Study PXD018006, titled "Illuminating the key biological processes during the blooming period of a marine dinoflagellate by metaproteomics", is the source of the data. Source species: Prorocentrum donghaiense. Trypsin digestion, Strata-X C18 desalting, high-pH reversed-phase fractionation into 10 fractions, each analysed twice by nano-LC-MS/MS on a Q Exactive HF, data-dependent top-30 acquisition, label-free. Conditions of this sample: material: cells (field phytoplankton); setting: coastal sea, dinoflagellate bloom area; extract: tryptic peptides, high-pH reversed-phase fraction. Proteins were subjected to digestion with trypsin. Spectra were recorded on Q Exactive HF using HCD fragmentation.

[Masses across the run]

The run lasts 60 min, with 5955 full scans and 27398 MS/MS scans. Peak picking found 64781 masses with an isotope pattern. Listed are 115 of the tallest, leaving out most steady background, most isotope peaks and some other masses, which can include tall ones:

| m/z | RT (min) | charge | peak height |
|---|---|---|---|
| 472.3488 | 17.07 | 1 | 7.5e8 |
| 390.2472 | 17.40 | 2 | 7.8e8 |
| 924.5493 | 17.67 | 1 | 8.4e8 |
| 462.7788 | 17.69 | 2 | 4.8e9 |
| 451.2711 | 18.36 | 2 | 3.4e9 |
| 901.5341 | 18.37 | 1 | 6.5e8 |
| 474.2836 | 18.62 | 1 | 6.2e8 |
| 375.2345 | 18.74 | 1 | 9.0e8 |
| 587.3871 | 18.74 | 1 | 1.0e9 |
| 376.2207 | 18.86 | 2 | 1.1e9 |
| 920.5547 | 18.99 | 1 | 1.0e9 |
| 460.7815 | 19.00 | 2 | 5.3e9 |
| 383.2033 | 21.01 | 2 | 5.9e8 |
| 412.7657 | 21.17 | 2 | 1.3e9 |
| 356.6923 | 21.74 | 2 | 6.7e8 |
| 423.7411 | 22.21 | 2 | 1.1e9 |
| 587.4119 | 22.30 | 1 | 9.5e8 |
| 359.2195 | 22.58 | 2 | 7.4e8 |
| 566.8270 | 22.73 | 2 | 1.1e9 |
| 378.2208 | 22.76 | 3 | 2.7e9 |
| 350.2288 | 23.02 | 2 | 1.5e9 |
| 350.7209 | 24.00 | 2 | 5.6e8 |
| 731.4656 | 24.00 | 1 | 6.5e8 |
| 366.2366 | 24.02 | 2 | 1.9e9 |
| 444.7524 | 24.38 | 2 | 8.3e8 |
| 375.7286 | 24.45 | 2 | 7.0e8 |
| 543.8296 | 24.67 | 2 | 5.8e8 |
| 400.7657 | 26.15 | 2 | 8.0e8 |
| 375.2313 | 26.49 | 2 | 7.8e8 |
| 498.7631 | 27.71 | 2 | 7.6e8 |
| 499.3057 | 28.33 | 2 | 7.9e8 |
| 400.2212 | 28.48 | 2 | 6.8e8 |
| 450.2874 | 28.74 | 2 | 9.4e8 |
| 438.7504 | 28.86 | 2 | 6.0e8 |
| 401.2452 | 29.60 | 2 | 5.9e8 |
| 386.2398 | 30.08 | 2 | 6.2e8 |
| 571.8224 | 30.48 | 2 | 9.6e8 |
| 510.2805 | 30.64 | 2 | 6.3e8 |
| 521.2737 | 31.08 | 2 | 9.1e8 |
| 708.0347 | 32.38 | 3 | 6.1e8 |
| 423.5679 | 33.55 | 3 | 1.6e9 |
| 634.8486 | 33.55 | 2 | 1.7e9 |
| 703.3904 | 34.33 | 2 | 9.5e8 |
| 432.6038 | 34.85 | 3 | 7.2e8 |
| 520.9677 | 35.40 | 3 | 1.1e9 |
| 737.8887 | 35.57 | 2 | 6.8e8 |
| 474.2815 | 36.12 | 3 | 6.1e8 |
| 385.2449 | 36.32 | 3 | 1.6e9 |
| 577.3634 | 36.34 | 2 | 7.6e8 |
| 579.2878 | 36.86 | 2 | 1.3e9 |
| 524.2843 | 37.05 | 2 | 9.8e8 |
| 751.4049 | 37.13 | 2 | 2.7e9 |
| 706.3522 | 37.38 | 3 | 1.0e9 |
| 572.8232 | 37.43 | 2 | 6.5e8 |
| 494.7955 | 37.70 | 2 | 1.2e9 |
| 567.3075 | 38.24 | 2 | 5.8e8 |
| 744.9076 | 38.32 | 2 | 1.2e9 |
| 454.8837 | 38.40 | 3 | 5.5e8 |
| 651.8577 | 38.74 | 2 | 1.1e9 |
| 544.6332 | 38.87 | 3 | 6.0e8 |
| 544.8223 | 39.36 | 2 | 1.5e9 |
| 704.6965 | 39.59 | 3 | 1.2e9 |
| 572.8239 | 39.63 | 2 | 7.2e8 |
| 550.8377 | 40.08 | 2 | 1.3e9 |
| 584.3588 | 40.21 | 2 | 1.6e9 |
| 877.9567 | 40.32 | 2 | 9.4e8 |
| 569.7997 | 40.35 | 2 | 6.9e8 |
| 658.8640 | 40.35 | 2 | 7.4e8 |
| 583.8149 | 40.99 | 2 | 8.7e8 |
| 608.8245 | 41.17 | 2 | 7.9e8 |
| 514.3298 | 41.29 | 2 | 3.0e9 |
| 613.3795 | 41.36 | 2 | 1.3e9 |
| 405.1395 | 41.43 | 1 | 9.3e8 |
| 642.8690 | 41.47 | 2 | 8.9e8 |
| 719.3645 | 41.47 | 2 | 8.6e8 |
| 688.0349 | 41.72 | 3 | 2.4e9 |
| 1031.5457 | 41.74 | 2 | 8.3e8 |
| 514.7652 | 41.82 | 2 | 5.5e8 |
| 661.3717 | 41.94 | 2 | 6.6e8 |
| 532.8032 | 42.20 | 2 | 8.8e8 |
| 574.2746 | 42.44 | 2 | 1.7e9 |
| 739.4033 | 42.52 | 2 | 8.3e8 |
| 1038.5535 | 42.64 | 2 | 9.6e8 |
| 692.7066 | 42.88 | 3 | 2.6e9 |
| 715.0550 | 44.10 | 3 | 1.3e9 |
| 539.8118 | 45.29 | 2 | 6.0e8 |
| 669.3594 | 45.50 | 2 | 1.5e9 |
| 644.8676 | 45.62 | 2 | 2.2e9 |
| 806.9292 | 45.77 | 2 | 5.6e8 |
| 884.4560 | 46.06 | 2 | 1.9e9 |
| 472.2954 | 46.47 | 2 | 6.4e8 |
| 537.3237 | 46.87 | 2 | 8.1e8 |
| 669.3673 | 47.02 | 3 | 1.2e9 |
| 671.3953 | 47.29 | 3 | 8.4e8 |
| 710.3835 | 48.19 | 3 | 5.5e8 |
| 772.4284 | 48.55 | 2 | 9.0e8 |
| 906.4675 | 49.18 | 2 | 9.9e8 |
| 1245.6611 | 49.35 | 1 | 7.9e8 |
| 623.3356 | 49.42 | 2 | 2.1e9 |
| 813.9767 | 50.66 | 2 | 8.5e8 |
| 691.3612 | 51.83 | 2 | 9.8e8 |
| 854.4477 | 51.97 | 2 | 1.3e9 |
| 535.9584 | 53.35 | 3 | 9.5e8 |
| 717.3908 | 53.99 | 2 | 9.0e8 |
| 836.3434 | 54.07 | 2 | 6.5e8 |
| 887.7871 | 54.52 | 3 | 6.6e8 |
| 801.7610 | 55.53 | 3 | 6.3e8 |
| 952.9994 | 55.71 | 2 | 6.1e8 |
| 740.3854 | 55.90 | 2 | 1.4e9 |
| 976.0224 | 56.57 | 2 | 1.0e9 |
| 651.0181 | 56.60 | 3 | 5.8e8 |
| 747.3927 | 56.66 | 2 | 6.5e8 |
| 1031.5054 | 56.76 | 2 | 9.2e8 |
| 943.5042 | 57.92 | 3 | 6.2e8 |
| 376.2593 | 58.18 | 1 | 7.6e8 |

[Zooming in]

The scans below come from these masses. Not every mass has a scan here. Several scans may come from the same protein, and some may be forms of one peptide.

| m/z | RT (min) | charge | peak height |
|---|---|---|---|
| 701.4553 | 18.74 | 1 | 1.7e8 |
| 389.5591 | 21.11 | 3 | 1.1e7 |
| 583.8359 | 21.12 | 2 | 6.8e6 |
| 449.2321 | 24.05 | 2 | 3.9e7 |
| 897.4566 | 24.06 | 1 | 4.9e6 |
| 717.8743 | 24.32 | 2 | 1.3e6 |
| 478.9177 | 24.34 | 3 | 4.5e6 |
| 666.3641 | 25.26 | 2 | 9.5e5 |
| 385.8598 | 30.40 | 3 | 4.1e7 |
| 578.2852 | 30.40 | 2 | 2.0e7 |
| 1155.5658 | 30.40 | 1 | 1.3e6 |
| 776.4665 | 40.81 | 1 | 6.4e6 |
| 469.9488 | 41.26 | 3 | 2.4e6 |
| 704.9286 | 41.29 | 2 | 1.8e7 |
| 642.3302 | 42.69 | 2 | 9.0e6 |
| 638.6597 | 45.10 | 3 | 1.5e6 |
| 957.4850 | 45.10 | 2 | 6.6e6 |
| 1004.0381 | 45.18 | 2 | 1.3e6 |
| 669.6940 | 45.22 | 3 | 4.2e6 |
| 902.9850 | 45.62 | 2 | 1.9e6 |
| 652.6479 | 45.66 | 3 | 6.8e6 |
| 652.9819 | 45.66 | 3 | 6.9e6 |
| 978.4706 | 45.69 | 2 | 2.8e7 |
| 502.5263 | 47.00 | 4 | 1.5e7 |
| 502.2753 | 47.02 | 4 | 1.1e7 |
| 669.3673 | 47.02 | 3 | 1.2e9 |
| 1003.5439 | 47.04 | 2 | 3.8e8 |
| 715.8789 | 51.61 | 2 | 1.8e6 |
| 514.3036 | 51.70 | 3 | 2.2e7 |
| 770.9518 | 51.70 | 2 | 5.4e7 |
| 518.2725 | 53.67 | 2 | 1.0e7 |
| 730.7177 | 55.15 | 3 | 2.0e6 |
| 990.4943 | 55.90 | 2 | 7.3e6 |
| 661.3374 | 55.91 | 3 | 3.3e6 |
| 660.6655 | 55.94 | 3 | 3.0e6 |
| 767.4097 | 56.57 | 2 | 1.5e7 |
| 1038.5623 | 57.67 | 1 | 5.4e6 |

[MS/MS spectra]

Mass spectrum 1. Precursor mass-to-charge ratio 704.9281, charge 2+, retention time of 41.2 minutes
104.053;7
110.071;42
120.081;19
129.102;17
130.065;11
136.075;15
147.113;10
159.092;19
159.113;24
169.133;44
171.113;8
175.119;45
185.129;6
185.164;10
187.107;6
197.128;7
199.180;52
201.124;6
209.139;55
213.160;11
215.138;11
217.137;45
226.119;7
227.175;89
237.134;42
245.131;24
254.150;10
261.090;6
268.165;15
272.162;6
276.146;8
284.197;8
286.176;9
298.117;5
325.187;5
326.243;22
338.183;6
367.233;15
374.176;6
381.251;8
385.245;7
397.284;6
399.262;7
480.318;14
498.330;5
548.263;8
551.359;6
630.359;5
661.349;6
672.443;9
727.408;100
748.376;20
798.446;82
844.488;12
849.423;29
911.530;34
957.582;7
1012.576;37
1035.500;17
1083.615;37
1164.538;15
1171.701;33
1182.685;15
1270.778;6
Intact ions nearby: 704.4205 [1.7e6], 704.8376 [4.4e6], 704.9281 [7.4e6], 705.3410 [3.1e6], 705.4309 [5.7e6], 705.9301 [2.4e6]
Ranking:
1. HVTLLGDVLVVSR with an M+1 precursor: 0.90
Protein: Uncharacterized protein (PCOR1329_LOCUS72530, A0ABN9X4P3, Prorocentrum cordatum)
Labelled peaks: {"175.12": "y1", "672.44": "y6", "844.49": "y8", "957.58": "y9", "1171.70": "y11", "1270.78": "y12", "237.13": "b2", "338.18": "b3", "209.14": "a2", "268.17": "internal VVS-H2O", "284.20": "internal LLG", "286.18": "internal VVS", "385.25": "internal TLLG", "399.26": "internal LVVS", "110.07": "imm H"}

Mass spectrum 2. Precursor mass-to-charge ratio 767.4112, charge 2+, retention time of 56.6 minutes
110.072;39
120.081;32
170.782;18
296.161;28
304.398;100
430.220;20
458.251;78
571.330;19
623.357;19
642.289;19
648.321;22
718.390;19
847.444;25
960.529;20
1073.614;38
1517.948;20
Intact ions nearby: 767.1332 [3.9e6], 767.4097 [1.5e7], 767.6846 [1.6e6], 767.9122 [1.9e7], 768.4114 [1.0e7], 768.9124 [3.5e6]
Ranking:
1. EALM[+15.9949]LLEFLPWR: 0.99
Protein: Large ribosomal subunit protein uL22c (PCOR1329_LOCUS39004, A0ABN9THP0, Prorocentrum cordatum)
Labelled peaks: {"458.25": "y3", "571.33": "y4", "847.44": "y6", "960.53": "y7", "1073.61": "y8", "296.16": "b3-H2O", "120.08": "imm F"}

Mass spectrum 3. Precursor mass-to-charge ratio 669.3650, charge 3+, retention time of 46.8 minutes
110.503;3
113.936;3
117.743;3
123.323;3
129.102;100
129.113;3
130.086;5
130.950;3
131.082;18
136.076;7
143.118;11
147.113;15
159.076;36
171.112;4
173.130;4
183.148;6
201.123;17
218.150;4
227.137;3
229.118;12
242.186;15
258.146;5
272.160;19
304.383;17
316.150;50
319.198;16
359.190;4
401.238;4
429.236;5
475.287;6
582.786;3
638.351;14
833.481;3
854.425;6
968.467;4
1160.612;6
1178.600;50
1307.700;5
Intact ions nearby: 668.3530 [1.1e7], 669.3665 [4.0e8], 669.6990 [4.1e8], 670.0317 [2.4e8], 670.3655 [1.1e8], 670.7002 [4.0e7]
Ranking:
1. TGLSDLLKPLNSEYGVTAK: 0.99
Protein: Photosystem I reaction center subunit IX (PCOR1329_LOCUS72479, A0ABN9X4G8, Prorocentrum cordatum)
Labelled peaks: {"147.11": "y1", "218.15": "y2", "319.20": "y3", "475.29": "y5", "638.35": "y6", "854.43": "y8", "968.47": "y9", "1178.60": "y11", "159.08": "b2", "272.16": "b3", "359.19": "b4", "129.10": "y1-H2O", "130.09": "y1-NH3", "201.12": "y2-NH3", "401.24": "y4-NH3", "131.08": "a2", "143.12": "internal GL-CO", "171.11": "internal GL", "229.12": "internal DL", "242.19": "internal LK", "258.15": "internal GLS", "316.15": "internal LSD", "429.24": "internal LSDL", "136.08": "imm Y"}

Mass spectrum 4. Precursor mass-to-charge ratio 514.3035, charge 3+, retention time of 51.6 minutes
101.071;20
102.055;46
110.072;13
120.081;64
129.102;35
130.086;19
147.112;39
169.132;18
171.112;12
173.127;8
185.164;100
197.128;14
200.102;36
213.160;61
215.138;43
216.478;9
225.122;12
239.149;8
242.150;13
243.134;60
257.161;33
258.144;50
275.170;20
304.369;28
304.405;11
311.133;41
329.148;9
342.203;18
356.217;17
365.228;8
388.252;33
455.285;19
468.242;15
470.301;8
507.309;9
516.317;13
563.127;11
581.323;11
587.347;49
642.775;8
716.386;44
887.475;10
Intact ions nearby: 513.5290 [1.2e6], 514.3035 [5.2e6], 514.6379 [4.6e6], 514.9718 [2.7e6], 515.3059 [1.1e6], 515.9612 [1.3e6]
Ranking:
1. VIELLSGLEAQIQK: 0.99
Protein: a variant or close relative of Uncharacterized protein (PCOR1329_LOCUS14606, A0ABN9QUG4, Prorocentrum cordatum)
Labelled peaks: {"147.11": "y1", "275.17": "y2", "388.25": "y3", "516.32": "y4", "587.35": "y5", "716.39": "y6", "213.16": "b2", "342.20": "b3", "455.29": "b4", "129.10": "y1-H2O", "130.09": "y1-NH3", "257.16": "y2-H2O", "258.14": "y2-NH3", "185.16": "a2", "171.11": "internal GL", "200.10": "internal AQ", "215.14": "internal IE-CO", "225.12": "internal IE-H2O", "242.15": "internal QI", "243.13": "internal IE", "356.22": "internal IEL", "101.07": "imm Q", "102.06": "imm E"}

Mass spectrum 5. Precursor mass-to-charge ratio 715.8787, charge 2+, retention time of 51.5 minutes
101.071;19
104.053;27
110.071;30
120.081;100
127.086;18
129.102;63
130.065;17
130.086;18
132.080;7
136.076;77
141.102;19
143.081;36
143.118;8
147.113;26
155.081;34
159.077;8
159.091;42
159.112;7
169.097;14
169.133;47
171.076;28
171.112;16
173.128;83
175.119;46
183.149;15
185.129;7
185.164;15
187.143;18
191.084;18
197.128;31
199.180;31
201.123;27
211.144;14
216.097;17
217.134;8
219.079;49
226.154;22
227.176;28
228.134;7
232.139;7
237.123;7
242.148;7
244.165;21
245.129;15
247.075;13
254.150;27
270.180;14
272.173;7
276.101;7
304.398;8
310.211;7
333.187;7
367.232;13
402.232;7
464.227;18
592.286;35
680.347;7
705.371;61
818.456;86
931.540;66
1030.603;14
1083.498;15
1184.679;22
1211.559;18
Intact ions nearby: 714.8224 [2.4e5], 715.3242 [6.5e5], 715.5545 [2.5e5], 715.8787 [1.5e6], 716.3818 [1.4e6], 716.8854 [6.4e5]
Ranking:
1. DMGPVLLIQMTGR: 0.99
Protein: Protein-tyrosine sulfotransferase (PCOR1329_LOCUS80730, A0ABN9XXK0, Prorocentrum cordatum)
Labelled peaks: {"175.12": "y1", "232.14": "y2", "333.19": "y3", "464.23": "y4", "592.29": "y5", "705.37": "y6", "818.46": "y7", "931.54": "y8", "1030.60": "y9", "1184.68": "y11", "247.08": "b2", "219.08": "a2", "276.10": "a3", "254.15": "internal GPV", "310.21": "internal PVL", "367.23": "internal GPVL", "101.07": "imm Q", "104.05": "imm M"}

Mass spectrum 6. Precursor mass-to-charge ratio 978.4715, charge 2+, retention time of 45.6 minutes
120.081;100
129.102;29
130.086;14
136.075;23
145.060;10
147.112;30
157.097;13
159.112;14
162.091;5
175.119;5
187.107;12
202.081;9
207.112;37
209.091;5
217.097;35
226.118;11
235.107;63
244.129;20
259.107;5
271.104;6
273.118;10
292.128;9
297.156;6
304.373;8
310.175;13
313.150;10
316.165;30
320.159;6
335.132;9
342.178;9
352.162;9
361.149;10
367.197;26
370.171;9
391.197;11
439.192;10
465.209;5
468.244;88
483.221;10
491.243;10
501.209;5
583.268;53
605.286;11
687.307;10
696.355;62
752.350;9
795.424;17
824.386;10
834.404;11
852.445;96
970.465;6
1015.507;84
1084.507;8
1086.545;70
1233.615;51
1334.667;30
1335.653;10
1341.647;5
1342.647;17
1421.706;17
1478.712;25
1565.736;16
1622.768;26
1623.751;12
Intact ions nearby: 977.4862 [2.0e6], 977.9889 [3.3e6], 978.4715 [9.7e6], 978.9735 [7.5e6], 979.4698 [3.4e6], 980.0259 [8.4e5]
Ranking:
1. FSVGSGSTFAYGVLDTGYK: 0.99
Protein: Proteasome subunit beta (PCOR1329_LOCUS69665, A0ABN9WQM9, Prorocentrum cordatum)
Labelled peaks: {"147.11": "y1", "310.18": "y2", "367.20": "y3", "468.24": "y4", "583.27": "y5", "696.36": "y6", "795.42": "y7", "852.45": "y8", "1015.51": "y9", "1086.55": "y10", "1233.62": "y11", "1334.67": "y12", "1478.71": "y14", "1565.74": "y15", "1622.77": "y16", "235.11": "b2", "391.20": "b4", "129.10": "y1-H2O", "130.09": "y1-NH3", "217.10": "b2-H2O", "316.17": "b3-H2O", "207.11": "a2", "145.06": "internal GS", "157.10": "internal VG", "159.11": "internal SV-CO", "187.11": "internal SV", "202.08": "internal GSG", "226.12": "internal SVG-H2O", "244.13": "internal SVG", "292.13": "internal AYG", "320.16": "internal TFA", "483.22": "internal TFAY", "120.08": "imm F", "136.08": "imm Y"}

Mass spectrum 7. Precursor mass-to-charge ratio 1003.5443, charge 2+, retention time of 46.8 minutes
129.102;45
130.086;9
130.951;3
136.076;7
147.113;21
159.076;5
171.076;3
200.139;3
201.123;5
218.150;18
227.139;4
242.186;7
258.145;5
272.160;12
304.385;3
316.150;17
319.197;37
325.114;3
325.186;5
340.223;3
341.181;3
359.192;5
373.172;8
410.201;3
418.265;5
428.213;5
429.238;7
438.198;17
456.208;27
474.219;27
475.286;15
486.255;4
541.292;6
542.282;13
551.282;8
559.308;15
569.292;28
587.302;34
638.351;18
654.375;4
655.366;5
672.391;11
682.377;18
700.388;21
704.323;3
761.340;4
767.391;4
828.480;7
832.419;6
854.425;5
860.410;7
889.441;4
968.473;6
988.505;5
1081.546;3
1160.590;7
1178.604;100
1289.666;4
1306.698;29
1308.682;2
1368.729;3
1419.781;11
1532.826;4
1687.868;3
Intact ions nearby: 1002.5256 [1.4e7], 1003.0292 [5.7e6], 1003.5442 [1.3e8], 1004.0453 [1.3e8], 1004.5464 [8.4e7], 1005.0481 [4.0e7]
The same neutral mass as scan 3, at another charge and at about the same time. Recurring here: that scan's y1, y2, y3, y5, y6, y8, y9 and y11.
Ranking:
1. TGLSDLLKPLNSEYGVTAK: 0.99
Protein: Photosystem I reaction center subunit IX (PCOR1329_LOCUS72479, A0ABN9X4G8, Prorocentrum cordatum)
Labelled peaks: {"147.11": "y1", "218.15": "y2", "319.20": "y3", "418.27": "y4", "475.29": "y5", "638.35": "y6", "767.39": "y7", "854.43": "y8", "968.47": "y9", "1081.55": "y10", "1178.60": "y11", "1306.70": "y12", "1419.78": "y13", "159.08": "b2", "272.16": "b3", "359.19": "b4", "474.22": "b5", "587.30": "b6", "700.39": "b7", "828.48": "b8", "1368.73": "b13", "129.10": "y1-H2O", "130.09": "y1-NH3", "200.14": "y2-H2O", "201.12": "y2-NH3", "1160.59": "y11-H2O", "1289.67": "y12-NH3", "341.18": "b4-H2O", "456.21": "b5-H2O", "569.29": "b6-H2O", "682.38": "b7-H2O", "559.31": "a6", "672.39": "a7", "242.19": "internal LK", "258.15": "internal GLS", "316.15": "internal LSD", "325.19": "internal PLN", "373.17": "internal GLSD", "704.32": "internal PLNSEY", "136.08": "imm Y"}

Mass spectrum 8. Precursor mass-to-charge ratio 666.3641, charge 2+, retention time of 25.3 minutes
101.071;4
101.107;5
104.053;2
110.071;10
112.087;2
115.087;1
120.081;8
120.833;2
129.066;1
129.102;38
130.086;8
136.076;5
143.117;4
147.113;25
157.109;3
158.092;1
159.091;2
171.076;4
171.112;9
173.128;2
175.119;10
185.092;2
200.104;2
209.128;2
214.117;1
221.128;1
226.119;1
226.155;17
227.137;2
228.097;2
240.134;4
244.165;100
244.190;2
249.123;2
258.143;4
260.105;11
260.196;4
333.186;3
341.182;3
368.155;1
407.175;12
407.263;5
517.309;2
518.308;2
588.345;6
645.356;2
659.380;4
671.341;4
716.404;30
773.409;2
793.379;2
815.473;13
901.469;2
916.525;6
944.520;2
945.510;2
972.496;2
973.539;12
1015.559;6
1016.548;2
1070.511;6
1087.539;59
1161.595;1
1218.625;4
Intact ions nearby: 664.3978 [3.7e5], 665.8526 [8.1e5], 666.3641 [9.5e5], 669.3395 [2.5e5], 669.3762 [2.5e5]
Ranking:
1. IGSTGTVGAAALGTR: 0.90
Protein: Cytosolic Fe-S cluster assembly factor NARFL (PCOR1329_LOCUS55795, A0ABN9VBZ2, Prorocentrum cordatum)
Labelled peaks: {"175.12": "y1", "333.19": "y3", "517.31": "y5", "588.35": "y6", "659.38": "y7", "716.40": "y8", "815.47": "y9", "916.53": "y10", "973.54": "y11", "1218.63": "y14", "171.11": "b2", "258.14": "b3", "157.11": "y1-H2O", "158.09": "y1-NH3", "240.13": "b3-H2O", "341.18": "b4-H2O", "143.12": "a2", "200.10": "internal GAA", "214.12": "internal AAA", "112.09": "imm R-NH3"}

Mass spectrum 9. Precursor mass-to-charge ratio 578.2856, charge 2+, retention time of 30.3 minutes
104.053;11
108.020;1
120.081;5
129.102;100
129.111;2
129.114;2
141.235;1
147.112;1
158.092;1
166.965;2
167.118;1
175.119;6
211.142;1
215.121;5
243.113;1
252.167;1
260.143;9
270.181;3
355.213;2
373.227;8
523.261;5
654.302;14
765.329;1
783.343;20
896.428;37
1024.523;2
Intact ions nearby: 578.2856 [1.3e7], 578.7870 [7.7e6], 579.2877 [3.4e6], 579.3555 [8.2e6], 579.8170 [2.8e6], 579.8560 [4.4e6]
Ranking:
1. MKLEMSNFR: 0.99
Protein: GrpE protein homolog (PCOR1329_LOCUS64361, A0ABN9W603, Prorocentrum cordatum)
Labelled peaks: {"175.12": "y1", "523.26": "y4", "654.30": "y5", "783.34": "y6", "896.43": "y7", "1024.52": "y8", "260.14": "b2", "373.23": "b3", "158.09": "y1-NH3", "765.33": "y6-H2O", "243.11": "b2-NH3", "355.21": "b3-H2O", "104.05": "imm M", "120.08": "imm F", "129.11": "imm R"}

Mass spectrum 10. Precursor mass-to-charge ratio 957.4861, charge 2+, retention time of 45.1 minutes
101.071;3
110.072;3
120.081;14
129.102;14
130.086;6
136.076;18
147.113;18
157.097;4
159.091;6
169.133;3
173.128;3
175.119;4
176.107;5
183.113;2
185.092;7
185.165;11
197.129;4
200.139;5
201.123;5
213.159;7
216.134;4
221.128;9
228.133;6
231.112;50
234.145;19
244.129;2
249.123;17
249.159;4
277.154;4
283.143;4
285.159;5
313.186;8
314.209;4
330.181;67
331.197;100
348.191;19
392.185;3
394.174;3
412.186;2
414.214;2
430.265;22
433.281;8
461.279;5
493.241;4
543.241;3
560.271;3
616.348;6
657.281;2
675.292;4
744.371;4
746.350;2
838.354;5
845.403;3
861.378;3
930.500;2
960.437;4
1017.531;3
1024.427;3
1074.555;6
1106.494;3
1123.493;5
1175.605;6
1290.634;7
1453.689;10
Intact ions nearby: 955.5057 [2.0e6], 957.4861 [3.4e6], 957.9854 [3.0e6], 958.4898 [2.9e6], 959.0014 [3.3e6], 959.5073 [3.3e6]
Ranking:
1. FTVIYDTGSSNLWVPSK: 0.99
Protein: Peptidase A1 domain-containing protein (PCOR1329_LOCUS58432, A0ABN9VJ60, Prorocentrum cordatum)
Labelled peaks: {"147.11": "y1", "234.15": "y2", "331.20": "y3", "430.27": "y4", "616.35": "y5", "930.50": "y8", "1017.53": "y9", "1074.56": "y10", "1175.61": "y11", "1290.63": "y12", "1453.69": "y13", "249.12": "b2", "348.19": "b3", "461.28": "b4", "129.10": "y1-H2O", "130.09": "y1-NH3", "216.13": "y2-H2O", "313.19": "y3-H2O", "231.11": "b2-H2O", "330.18": "b3-H2O", "221.13": "a2", "433.28": "a4", "157.10": "internal PS-CO", "169.13": "internal VP-CO", "173.13": "internal TV-CO", "183.11": "internal TV-H2O", "185.09": "internal PS", "185.17": "internal VI-CO", "197.13": "internal VP", "200.14": "internal NL-CO", "201.12": "internal TV", "213.16": "internal VI", "228.13": "internal NL", "249.16": "internal IY-CO", "277.15": "internal IY", "314.21": "internal TVI", "414.21": "internal NLW", "120.08": "imm F", "136.08": "imm Y", "159.09": "imm W"}

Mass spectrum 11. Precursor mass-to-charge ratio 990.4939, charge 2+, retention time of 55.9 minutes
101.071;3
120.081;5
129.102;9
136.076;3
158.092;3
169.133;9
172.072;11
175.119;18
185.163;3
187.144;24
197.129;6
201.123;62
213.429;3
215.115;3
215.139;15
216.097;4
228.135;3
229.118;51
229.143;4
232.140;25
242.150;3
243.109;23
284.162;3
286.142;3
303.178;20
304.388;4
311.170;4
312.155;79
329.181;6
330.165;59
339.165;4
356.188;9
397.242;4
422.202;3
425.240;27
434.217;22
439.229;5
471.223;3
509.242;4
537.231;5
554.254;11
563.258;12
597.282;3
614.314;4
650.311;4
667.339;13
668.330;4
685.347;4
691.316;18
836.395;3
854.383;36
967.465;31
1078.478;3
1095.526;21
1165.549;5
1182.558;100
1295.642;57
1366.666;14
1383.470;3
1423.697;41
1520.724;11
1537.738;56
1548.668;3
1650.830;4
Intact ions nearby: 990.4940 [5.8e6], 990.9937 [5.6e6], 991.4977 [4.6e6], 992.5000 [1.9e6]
Ranking:
1. DITINGAISQLYQEMAGR: 0.99
Protein: 60S ribosomal protein L18a (PCOR1329_LOCUS72037, A0ABN9X3V5, Prorocentrum cordatum)
Labelled peaks: {"175.12": "y1", "232.14": "y2", "303.18": "y3", "434.22": "y4", "563.26": "y5", "691.32": "y6", "854.38": "y7", "967.47": "y8", "1095.53": "y9", "1182.56": "y10", "1295.64": "y11", "1366.67": "y12", "1423.70": "y13", "1537.74": "y14", "1650.83": "y15", "229.12": "b2", "330.17": "b3", "614.31": "b6", "685.35": "b7", "158.09": "y1-NH3", "215.12": "y2-NH3", "1520.72": "y14-NH3", "312.16": "b3-H2O", "425.24": "b4-H2O", "597.28": "b6-NH3", "667.34": "b7-H2O", "668.33": "b7-NH3", "201.12": "a2", "172.07": "internal NG", "187.14": "internal IT-CO", "197.13": "internal IT-H2O", "215.14": "internal IT", "216.10": "internal SQ", "228.14": "internal IN", "242.15": "internal QL", "243.11": "internal NGA", "311.17": "internal TIN-H2O", "329.18": "internal TIN", "101.07": "imm Q", "136.08": "imm Y"}

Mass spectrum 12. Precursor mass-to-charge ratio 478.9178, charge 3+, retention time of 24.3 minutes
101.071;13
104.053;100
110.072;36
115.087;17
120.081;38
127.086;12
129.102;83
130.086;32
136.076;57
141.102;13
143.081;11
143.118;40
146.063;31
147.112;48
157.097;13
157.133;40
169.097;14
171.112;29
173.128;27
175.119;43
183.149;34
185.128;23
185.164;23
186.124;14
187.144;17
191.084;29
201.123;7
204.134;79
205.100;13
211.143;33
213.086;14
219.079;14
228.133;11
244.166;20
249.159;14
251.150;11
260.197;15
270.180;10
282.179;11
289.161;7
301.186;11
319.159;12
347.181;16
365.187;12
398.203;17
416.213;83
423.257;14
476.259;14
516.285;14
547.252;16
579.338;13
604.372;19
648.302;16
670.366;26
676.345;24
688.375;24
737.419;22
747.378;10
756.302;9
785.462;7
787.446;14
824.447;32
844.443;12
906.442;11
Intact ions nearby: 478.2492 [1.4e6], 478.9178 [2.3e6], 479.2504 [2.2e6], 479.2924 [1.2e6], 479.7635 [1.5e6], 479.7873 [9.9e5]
Ranking:
1. IYRPGTVTMPDGK: 0.99
Protein: Cytochrome-b5 reductase (PCOR1329_LOCUS68034, A0ABN9WN12, Prorocentrum cordatum)
Labelled peaks: {"147.11": "y1", "204.13": "y2", "319.16": "y3", "416.21": "y4", "547.25": "y5", "648.30": "y6", "747.38": "y7", "688.38": "b6", "787.45": "b7", "129.10": "y1-H2O", "130.09": "y1-NH3", "186.12": "y2-H2O", "398.20": "y4-H2O", "365.19": "y7-H2O++", "670.37": "b6-H2O", "249.16": "a2", "104.05": "imm M", "136.08": "imm Y"}

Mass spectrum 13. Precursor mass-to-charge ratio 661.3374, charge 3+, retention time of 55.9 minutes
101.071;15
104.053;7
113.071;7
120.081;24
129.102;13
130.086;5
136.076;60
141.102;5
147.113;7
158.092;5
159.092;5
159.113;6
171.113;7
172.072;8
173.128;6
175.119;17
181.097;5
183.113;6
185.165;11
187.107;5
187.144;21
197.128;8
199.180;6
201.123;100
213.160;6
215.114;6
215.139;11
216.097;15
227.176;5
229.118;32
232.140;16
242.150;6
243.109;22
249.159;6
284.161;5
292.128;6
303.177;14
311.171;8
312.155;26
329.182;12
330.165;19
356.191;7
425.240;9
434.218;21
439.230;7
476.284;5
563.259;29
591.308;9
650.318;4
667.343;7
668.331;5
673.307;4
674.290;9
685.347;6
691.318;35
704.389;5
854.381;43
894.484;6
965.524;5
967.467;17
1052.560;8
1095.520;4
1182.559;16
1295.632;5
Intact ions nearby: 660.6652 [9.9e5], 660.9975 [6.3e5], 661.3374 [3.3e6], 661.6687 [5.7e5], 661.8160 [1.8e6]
Ranking:
1. DITINGAISQLYQEMAGR with an M+2 precursor: 0.99
Protein: 60S ribosomal protein L18a (PCOR1329_LOCUS72037, A0ABN9X3V5, Prorocentrum cordatum)
Labelled peaks: {"175.12": "y1", "232.14": "y2", "303.18": "y3", "434.22": "y4", "563.26": "y5", "691.32": "y6", "854.38": "y7", "967.47": "y8", "1095.52": "y9", "1182.56": "y10", "1295.63": "y11", "229.12": "b2", "330.17": "b3", "685.35": "b7", "158.09": "y1-NH3", "215.11": "y2-NH3", "673.31": "y6-H2O", "674.29": "y6-NH3", "312.16": "b3-H2O", "425.24": "b4-H2O", "667.34": "b7-H2O", "201.12": "a2", "172.07": "internal NG", "187.14": "internal IT-CO", "197.13": "internal IT-H2O", "215.14": "internal IT", "216.10": "internal SQ", "242.15": "internal QL", "243.11": "internal NGA", "292.13": "internal YQ", "311.17": "internal TIN-H2O", "329.18": "internal TIN", "356.19": "internal INGA", "101.07": "imm Q", "104.05": "imm M", "136.08": "imm Y"}

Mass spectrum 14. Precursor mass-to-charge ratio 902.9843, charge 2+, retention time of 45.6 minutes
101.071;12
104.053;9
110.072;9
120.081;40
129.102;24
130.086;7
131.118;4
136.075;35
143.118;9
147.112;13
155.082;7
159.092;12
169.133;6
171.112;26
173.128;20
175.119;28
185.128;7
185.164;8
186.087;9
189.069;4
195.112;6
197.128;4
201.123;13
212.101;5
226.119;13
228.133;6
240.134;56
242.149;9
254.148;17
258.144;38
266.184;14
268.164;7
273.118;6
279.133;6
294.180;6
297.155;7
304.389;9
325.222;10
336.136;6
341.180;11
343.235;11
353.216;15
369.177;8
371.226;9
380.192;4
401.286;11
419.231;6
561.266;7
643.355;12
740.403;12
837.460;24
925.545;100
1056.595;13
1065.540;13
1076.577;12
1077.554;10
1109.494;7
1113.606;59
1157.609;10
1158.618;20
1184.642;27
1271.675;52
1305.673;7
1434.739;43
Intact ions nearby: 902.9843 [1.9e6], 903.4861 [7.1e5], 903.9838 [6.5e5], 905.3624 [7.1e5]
Ranking:
1. VASIYSAGMPQAVELIR: 0.99
Protein: Uncharacterized protein (PCOR1329_LOCUS8415, A0ABN9Q6T8, Prorocentrum cordatum)
Labelled peaks: {"175.12": "y1", "401.29": "y3", "925.55": "y8", "1113.61": "y10", "1184.64": "y11", "1271.68": "y12", "1434.74": "y13", "171.11": "b2", "258.14": "b3", "371.23": "b4", "240.13": "b3-H2O", "353.22": "b4-H2O", "143.12": "a2", "343.24": "a4", "173.13": "internal SI-CO", "189.07": "internal GM", "201.12": "internal SI", "226.12": "internal PQ", "297.16": "internal PQA", "101.07": "imm Q", "104.05": "imm M", "136.08": "imm Y"}

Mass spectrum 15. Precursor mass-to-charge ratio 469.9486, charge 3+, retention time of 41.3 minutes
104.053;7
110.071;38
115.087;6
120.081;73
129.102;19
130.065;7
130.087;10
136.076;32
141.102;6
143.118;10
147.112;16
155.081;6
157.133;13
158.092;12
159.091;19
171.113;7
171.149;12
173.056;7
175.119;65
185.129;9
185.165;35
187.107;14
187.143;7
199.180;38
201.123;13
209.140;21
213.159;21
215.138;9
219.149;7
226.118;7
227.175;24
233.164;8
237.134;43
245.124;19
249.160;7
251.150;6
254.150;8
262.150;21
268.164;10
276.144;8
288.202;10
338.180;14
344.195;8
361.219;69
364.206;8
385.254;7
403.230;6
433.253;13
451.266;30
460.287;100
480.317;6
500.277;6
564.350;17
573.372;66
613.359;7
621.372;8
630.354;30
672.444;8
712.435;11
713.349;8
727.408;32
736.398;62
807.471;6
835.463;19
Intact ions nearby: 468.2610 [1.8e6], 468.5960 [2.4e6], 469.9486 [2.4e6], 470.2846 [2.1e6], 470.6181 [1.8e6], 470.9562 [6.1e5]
Ranking:
1. HVTLLGDVLVVSR: 0.99
Protein: Uncharacterized protein (PCOR1329_LOCUS72530, A0ABN9X4P3, Prorocentrum cordatum)
Labelled peaks: {"175.12": "y1", "262.15": "y2", "361.22": "y3", "460.29": "y4", "573.37": "y5", "672.44": "y6", "237.13": "b2", "338.18": "b3", "451.27": "b4", "564.35": "b5", "621.37": "b6", "736.40": "b7", "835.46": "b8", "158.09": "y1-NH3", "245.12": "y2-NH3", "344.20": "y3-NH3", "433.25": "b4-H2O", "209.14": "a2", "807.47": "a8", "143.12": "internal LG-CO", "171.11": "internal LG", "173.06": "internal GD", "185.17": "internal VL-CO", "187.11": "internal VS", "187.14": "internal TL-CO", "199.18": "internal LL-CO", "201.12": "internal VT", "213.16": "internal VL", "215.14": "internal TL", "227.18": "internal LL", "110.07": "imm H"}

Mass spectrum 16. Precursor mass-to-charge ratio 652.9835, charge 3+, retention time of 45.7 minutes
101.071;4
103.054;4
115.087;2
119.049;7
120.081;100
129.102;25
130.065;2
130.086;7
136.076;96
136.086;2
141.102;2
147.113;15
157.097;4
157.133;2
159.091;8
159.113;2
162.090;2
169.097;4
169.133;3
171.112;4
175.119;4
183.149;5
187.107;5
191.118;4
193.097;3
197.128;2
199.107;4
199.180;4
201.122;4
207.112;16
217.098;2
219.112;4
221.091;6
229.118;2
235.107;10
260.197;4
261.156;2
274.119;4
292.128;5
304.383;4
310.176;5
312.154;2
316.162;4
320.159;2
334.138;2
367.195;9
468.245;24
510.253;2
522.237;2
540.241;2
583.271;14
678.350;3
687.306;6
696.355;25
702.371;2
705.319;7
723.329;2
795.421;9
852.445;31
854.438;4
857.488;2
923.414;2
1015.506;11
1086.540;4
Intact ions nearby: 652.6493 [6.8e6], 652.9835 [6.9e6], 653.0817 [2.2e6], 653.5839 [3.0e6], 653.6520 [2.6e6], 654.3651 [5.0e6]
Ranking:
1. FSVGSGSTFAYGVLDTGYK with an M+1 precursor: 0.99
Protein: Proteasome subunit beta (PCOR1329_LOCUS69665, A0ABN9WQM9, Prorocentrum cordatum)
Labelled peaks: {"147.11": "y1", "310.18": "y2", "367.20": "y3", "468.25": "y4", "583.27": "y5", "696.36": "y6", "795.42": "y7", "852.45": "y8", "1015.51": "y9", "1086.54": "y10", "235.11": "b2", "723.33": "b8", "129.10": "y1-H2O", "130.09": "y1-NH3", "678.35": "y6-H2O", "217.10": "b2-H2O", "316.16": "b3-H2O", "705.32": "b8-H2O", "207.11": "a2", "157.10": "internal VG", "159.11": "internal SV-CO", "169.10": "internal SV-H2O", "187.11": "internal SV", "191.12": "internal FA-CO", "193.10": "internal YG-CO", "201.12": "internal LD-CO", "219.11": "internal FA", "221.09": "internal YG", "229.12": "internal LD", "292.13": "internal AYG", "320.16": "internal TFA", "120.08": "imm F", "136.08": "imm Y"}

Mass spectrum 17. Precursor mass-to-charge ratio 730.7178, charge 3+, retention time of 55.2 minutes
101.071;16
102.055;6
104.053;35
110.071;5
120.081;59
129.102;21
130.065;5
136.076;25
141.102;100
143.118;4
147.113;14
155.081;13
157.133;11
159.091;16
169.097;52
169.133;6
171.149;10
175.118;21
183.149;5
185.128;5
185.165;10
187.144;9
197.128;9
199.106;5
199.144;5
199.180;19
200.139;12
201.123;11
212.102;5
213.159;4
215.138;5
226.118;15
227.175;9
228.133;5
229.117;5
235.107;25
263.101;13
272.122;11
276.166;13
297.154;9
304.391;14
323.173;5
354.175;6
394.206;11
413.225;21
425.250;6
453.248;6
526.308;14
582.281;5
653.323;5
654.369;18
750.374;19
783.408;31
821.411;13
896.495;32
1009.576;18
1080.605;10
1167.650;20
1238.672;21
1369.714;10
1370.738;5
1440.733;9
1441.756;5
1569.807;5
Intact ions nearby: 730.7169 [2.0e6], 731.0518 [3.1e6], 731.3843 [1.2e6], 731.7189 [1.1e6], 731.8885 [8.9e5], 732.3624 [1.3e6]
Ranking:
1. APPGAAGVEAMASALLEQIHTR: 0.99
Protein: Uncharacterized protein (PCOR1329_LOCUS74827, A0ABN9X9Y3, Prorocentrum cordatum)
Labelled peaks: {"175.12": "y1", "276.17": "y2", "413.23": "y3", "526.31": "y4", "654.37": "y5", "783.41": "y6", "896.50": "y7", "1009.58": "y8", "1080.61": "y9", "1167.65": "y10", "1238.67": "y11", "1369.71": "y12", "1569.81": "y14", "169.10": "b2", "323.17": "b4", "394.21": "b5", "750.37": "b9", "821.41": "b10", "141.10": "a2", "155.08": "internal PG", "157.13": "internal AL-CO", "185.13": "internal AL", "199.18": "internal LL-CO", "201.12": "internal VE-CO", "226.12": "internal PGA", "227.18": "internal LL", "228.13": "internal AGV", "229.12": "internal VE", "297.15": "internal PGAA", "354.18": "internal PGAAG", "453.25": "internal PGAAGV", "101.07": "imm Q", "102.06": "imm E", "104.05": "imm M", "110.07": "imm H"}

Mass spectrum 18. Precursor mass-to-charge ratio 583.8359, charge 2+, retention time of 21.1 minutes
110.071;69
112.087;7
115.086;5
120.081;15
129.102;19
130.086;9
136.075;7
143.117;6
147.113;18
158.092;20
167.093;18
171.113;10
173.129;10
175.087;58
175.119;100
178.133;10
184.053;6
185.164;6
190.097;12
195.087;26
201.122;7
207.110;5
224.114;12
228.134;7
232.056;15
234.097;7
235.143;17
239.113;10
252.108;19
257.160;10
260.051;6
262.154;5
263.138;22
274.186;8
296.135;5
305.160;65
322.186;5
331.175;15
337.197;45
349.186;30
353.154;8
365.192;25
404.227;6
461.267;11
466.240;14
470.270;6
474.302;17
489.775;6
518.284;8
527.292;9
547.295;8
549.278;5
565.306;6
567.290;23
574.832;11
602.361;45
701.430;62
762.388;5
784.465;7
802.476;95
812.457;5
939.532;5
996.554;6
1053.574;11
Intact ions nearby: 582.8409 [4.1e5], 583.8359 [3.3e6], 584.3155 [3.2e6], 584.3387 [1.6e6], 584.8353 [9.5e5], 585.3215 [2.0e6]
Ranking:
1. IGGHTVQSIVR: 0.99
Protein: Uncharacterized protein (PCOR1329_LOCUS52353, A0ABN9UWD4, Prorocentrum cordatum)
Labelled peaks: {"175.12": "y1", "274.19": "y2", "474.30": "y4", "602.36": "y5", "701.43": "y6", "802.48": "y7", "939.53": "y8", "470.27": "y8++", "996.55": "y9", "1053.57": "y10", "527.29": "y10++", "171.11": "b2", "228.13": "b3", "365.19": "b4", "466.24": "b5", "565.31": "b6", "158.09": "y1-NH3", "257.16": "y2-NH3", "784.47": "y7-H2O", "461.27": "y8-H2O++", "489.78": "y9-H2O++", "518.28": "y10-H2O++", "547.30": "b6-H2O", "762.39": "b8-H2O", "143.12": "a2", "337.20": "a4", "574.83": "parent-H2O++", "167.09": "internal GH-CO", "173.13": "internal TV-CO", "195.09": "internal GH", "201.12": "internal TV", "239.11": "internal HT", "252.11": "internal GGH", "296.14": "internal GHT", "353.15": "internal GGHT", "110.07": "imm H", "112.09": "imm R-NH3"}

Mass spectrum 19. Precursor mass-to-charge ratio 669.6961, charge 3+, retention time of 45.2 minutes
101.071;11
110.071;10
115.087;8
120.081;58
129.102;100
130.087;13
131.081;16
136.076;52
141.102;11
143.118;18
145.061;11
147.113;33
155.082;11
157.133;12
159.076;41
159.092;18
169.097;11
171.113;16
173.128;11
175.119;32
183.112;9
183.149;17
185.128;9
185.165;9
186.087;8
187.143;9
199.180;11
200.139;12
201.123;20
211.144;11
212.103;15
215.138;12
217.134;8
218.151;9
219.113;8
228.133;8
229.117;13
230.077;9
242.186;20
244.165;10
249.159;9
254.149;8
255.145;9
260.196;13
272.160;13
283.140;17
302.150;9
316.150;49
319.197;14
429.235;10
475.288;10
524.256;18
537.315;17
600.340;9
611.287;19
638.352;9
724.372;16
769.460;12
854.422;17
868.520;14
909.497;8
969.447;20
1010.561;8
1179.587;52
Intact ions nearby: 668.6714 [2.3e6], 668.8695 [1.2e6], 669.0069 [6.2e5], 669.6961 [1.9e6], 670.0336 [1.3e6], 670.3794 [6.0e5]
Against scan 7, the neutral mass is about 0.99 Da heavier. Recurring here: that scan's b2, b3, y1, y2, y3, y5, y6 and y8. Shifted by that mass: scan 7's y9 to 969.45, y11 to 1179.59.
Ranking:
1. TGLSDLLKPLN[+0.9840]SEYGVTAK: 0.99
Protein: Photosystem I reaction center subunit IX (PCOR1329_LOCUS72479, A0ABN9X4G8, Prorocentrum cordatum)
Labelled peaks: {"147.11": "y1", "218.15": "y2", "319.20": "y3", "475.29": "y5", "638.35": "y6", "854.42": "y8", "969.45": "y9", "1179.59": "y11", "159.08": "b2", "272.16": "b3", "129.10": "y1-H2O", "130.09": "y1-NH3", "200.14": "y2-H2O", "201.12": "y2-NH3", "254.15": "b3-H2O", "131.08": "a2", "244.17": "a3", "316.15": "internal LSD", "429.24": "internal LSDL", "136.08": "imm Y"}

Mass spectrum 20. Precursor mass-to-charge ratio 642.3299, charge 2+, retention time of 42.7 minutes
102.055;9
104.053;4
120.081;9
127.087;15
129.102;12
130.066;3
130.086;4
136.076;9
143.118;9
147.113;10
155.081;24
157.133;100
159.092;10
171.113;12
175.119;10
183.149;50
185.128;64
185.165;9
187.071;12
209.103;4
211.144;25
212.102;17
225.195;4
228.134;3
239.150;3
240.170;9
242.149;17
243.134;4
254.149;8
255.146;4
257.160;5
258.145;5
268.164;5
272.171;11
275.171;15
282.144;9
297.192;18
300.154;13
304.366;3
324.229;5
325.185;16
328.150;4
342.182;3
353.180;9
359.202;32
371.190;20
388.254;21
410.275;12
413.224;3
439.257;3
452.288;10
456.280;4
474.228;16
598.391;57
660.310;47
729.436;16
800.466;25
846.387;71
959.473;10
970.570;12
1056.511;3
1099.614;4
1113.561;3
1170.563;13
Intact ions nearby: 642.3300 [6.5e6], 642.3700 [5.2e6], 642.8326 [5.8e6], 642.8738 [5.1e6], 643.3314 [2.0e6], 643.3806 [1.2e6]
Ranking:
1. LGGPIWWDSPR: 0.99
Protein: Uncharacterized protein (PCOR1329_LOCUS84150, A0ABN9YEC2, Prorocentrum cordatum)
Labelled peaks: {"175.12": "y1", "272.17": "y2", "359.20": "y3", "474.23": "y4", "660.31": "y5", "846.39": "y6", "959.47": "y7", "1056.51": "y8", "1113.56": "y9", "1170.56": "y10", "171.11": "b2", "228.13": "b3", "325.19": "b4", "255.15": "y2-NH3", "342.18": "y3-NH3", "143.12": "a2", "297.19": "a4", "212.10": "internal GGP", "268.16": "internal GPI", "159.09": "imm W"}

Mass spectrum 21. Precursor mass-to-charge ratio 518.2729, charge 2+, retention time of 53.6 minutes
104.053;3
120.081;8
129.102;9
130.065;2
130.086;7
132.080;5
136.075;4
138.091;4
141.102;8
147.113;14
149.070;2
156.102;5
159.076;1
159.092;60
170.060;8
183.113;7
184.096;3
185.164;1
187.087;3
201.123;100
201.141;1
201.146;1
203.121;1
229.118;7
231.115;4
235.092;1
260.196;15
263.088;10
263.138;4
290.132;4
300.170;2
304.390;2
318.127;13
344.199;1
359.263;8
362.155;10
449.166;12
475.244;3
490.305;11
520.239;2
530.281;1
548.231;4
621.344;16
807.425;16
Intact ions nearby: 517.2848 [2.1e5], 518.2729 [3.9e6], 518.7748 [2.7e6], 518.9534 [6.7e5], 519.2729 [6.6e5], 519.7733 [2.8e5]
Ranking:
1. DLWMMVLK: 0.99
Protein: Defective in cullin neddylation protein (PCOR1329_LOCUS51868, A0ABN9UUQ5, Prorocentrum cordatum)
Labelled peaks: {"147.11": "y1", "260.20": "y2", "359.26": "y3", "490.31": "y4", "621.34": "y5", "807.43": "y6", "229.12": "b2", "129.10": "y1-H2O", "130.09": "y1-NH3", "201.12": "a2", "203.12": "internal MV-CO", "231.12": "internal MV", "235.09": "internal MM-CO", "263.09": "internal MM", "290.13": "internal WM-CO", "300.17": "internal LW", "318.13": "internal WM", "344.20": "internal MVL", "362.16": "internal MMV", "449.17": "internal WMM", "475.24": "internal MMVL", "548.23": "internal WMMV", "104.05": "imm M", "159.09": "imm W"}

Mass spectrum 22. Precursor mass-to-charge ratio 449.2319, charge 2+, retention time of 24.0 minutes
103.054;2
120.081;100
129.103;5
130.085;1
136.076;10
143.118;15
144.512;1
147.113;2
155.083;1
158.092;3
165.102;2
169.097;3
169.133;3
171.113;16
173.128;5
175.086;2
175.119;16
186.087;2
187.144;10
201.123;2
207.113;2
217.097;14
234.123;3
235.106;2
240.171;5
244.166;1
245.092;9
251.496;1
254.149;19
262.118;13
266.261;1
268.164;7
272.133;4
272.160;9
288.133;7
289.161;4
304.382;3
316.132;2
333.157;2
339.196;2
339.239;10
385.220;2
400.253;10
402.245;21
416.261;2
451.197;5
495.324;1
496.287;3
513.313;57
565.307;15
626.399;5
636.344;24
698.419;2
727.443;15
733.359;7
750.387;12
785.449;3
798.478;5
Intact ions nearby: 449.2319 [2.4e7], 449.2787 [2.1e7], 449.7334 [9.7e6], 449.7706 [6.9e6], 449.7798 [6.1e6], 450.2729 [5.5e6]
Ranking:
1. FNAYLNR: 0.99
Protein: CSD domain-containing protein (PCOR1329_LOCUS49602, A0ABN9ULG4, Prorocentrum cordatum)
Labelled peaks: {"175.12": "y1", "289.16": "y2", "402.25": "y3", "565.31": "y4", "636.34": "y5", "750.39": "y6", "262.12": "b2", "333.16": "b3", "158.09": "y1-NH3", "272.13": "y2-NH3", "385.22": "y3-NH3", "733.36": "y6-NH3", "245.09": "b2-NH3", "316.13": "b3-NH3", "234.12": "a2", "186.09": "internal NA", "207.11": "internal AY-CO", "235.11": "internal AY", "120.08": "imm F", "136.08": "imm Y"}

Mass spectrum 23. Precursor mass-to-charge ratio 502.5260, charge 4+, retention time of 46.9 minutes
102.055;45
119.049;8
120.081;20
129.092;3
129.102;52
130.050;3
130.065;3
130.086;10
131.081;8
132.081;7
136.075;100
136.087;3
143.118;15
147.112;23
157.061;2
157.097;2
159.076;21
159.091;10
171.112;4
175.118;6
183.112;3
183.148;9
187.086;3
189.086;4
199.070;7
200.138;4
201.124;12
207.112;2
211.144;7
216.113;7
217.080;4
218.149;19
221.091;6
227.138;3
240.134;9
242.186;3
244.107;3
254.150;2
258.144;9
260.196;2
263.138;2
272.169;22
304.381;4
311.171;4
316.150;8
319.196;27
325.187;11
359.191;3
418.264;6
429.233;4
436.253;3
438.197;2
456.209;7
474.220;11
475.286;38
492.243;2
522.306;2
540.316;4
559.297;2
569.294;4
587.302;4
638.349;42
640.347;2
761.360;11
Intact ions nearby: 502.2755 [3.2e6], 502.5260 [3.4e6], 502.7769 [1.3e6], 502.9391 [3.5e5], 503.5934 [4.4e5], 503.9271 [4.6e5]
Ranking:
1. TGLSDLLKPLNSEYGVTAK with an M+1 precursor: 0.98
Protein: Photosystem I reaction center subunit IX (PCOR1329_LOCUS72479, A0ABN9X4G8, Prorocentrum cordatum)
Labelled peaks: {"147.11": "y1", "218.15": "y2", "319.20": "y3", "418.26": "y4", "475.29": "y5", "638.35": "y6", "159.08": "b2", "359.19": "b4", "474.22": "b5", "587.30": "b6", "129.10": "y1-H2O", "130.09": "y1-NH3", "200.14": "y2-H2O", "201.12": "y2-NH3", "254.15": "b3-H2O", "456.21": "b5-H2O", "569.29": "b6-H2O", "131.08": "a2", "143.12": "internal GL-CO", "157.10": "internal GV", "171.11": "internal GL", "183.15": "internal PL-CO", "189.09": "internal SE-CO", "199.07": "internal SE-H2O", "211.14": "internal PL", "217.08": "internal SE", "221.09": "internal YG", "240.13": "internal GLS-H2O", "242.19": "internal LK", "258.14": "internal GLS", "316.15": "internal LSD", "325.19": "internal PLN", "429.23": "internal LSDL", "102.06": "imm E", "136.08": "imm Y"}

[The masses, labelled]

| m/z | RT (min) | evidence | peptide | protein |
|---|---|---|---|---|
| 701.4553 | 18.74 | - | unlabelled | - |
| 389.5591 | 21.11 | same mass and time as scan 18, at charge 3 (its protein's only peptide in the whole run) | IGGHTVQSIVR | Uncharacterized protein (A0ABN9UWD4) (rests on one peptide) |
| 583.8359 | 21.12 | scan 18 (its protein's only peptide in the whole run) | IGGHTVQSIVR | Uncharacterized protein (A0ABN9UWD4) (rests on one peptide) |
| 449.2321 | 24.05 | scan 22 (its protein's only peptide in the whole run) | FNAYLNR | CSD domain-containing protein (A0ABN9ULG4) (rests on one peptide) |
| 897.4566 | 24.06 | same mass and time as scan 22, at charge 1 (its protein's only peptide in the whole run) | FNAYLNR | CSD domain-containing protein (A0ABN9ULG4) (rests on one peptide) |
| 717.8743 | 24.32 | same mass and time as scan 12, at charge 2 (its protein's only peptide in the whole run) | IYRPGTVTMPDGK | Cytochrome-b5 reductase (A0ABN9WN12) (rests on one peptide) |
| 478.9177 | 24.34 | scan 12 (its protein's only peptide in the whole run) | IYRPGTVTMPDGK | Cytochrome-b5 reductase (A0ABN9WN12) (rests on one peptide) |
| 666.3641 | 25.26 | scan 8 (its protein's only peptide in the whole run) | IGSTGTVGAAALGTR | Cytosolic Fe-S cluster assembly factor NARFL (A0ABN9VBZ2) (rests on one peptide) |
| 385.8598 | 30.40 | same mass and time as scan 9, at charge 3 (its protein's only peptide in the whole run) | MKLEMSNFR | GrpE protein homolog (A0ABN9W603) (rests on one peptide) |
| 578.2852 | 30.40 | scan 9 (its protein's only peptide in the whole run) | MKLEMSNFR | GrpE protein homolog (A0ABN9W603) (rests on one peptide) |
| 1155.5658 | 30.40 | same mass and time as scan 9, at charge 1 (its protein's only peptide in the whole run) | MKLEMSNFR | GrpE protein homolog (A0ABN9W603) (rests on one peptide) |
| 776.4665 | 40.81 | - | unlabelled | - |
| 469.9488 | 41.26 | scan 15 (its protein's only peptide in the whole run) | HVTLLGDVLVVSR | Uncharacterized protein (A0ABN9X4P3) (rests on one peptide) |
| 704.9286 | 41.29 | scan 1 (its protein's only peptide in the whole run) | HVTLLGDVLVVSR with an M+1 precursor | Uncharacterized protein (A0ABN9X4P3) (rests on one peptide) |
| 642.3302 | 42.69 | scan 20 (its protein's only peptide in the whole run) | LGGPIWWDSPR | Uncharacterized protein (A0ABN9YEC2) (rests on one peptide) |
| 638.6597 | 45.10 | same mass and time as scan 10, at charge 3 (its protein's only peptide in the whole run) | FTVIYDTGSSNLWVPSK | Peptidase A1 domain-containing protein (A0ABN9VJ60) (rests on one peptide) |
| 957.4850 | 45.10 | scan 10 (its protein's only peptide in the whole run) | FTVIYDTGSSNLWVPSK | Peptidase A1 domain-containing protein (A0ABN9VJ60) (rests on one peptide) |
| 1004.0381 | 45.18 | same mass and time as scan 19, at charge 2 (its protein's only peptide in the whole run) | TGLSDLLKPLN[+0.9840]SEYGVTAK | Photosystem I reaction center subunit IX (A0ABN9X4G8) (rests on one peptide) |
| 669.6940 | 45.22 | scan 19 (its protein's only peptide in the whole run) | TGLSDLLKPLN[+0.9840]SEYGVTAK | Photosystem I reaction center subunit IX (A0ABN9X4G8) (rests on one peptide) |
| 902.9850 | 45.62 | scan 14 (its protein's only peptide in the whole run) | VASIYSAGMPQAVELIR | Uncharacterized protein (A0ABN9Q6T8) (rests on one peptide) |
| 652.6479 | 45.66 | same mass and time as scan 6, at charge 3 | FSVGSGSTFAYGVLDTGYK | Proteasome subunit beta (A0ABN9WQM9) |
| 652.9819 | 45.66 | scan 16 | FSVGSGSTFAYGVLDTGYK with an M+1 precursor | Proteasome subunit beta (A0ABN9WQM9) |
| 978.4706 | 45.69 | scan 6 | FSVGSGSTFAYGVLDTGYK | Proteasome subunit beta (A0ABN9WQM9) |
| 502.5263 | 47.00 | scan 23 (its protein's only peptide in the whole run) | TGLSDLLKPLNSEYGVTAK with an M+1 precursor | Photosystem I reaction center subunit IX (A0ABN9X4G8) (rests on one peptide) |
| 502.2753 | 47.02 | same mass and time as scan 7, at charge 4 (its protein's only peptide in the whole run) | TGLSDLLKPLNSEYGVTAK | Photosystem I reaction center subunit IX (A0ABN9X4G8) (rests on one peptide) |
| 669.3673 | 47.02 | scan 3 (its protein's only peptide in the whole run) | TGLSDLLKPLNSEYGVTAK | Photosystem I reaction center subunit IX (A0ABN9X4G8) (rests on one peptide) |
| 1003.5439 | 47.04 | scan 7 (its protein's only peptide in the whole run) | TGLSDLLKPLNSEYGVTAK | Photosystem I reaction center subunit IX (A0ABN9X4G8) (rests on one peptide) |
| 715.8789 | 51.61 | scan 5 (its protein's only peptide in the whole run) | DMGPVLLIQMTGR | Protein-tyrosine sulfotransferase (A0ABN9XXK0) (rests on one peptide) |
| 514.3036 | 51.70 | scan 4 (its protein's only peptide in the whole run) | VIELLSGLEAQIQK | a variant or close relative of Uncharacterized protein (A0ABN9QUG4) (rests on one peptide) |
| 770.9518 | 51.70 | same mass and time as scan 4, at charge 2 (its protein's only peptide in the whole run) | VIELLSGLEAQIQK | a variant or close relative of Uncharacterized protein (A0ABN9QUG4) (rests on one peptide) |
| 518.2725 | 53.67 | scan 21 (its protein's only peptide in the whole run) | DLWMMVLK | Defective in cullin neddylation protein (A0ABN9UUQ5) (rests on one peptide) |
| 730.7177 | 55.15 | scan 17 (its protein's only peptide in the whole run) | APPGAAGVEAMASALLEQIHTR | Uncharacterized protein (A0ABN9X9Y3) (rests on one peptide) |
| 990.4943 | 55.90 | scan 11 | DITINGAISQLYQEMAGR | 60S ribosomal protein L18a (A0ABN9X3V5) |
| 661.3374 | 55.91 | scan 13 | DITINGAISQLYQEMAGR with an M+2 precursor | 60S ribosomal protein L18a (A0ABN9X3V5) |
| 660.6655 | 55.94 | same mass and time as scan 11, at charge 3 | DITINGAISQLYQEMAGR | 60S ribosomal protein L18a (A0ABN9X3V5) |
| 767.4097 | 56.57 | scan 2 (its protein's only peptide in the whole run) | EALM[+15.9949]LLEFLPWR | Large ribosomal subunit protein uL22c (A0ABN9THP0) (rests on one peptide) |
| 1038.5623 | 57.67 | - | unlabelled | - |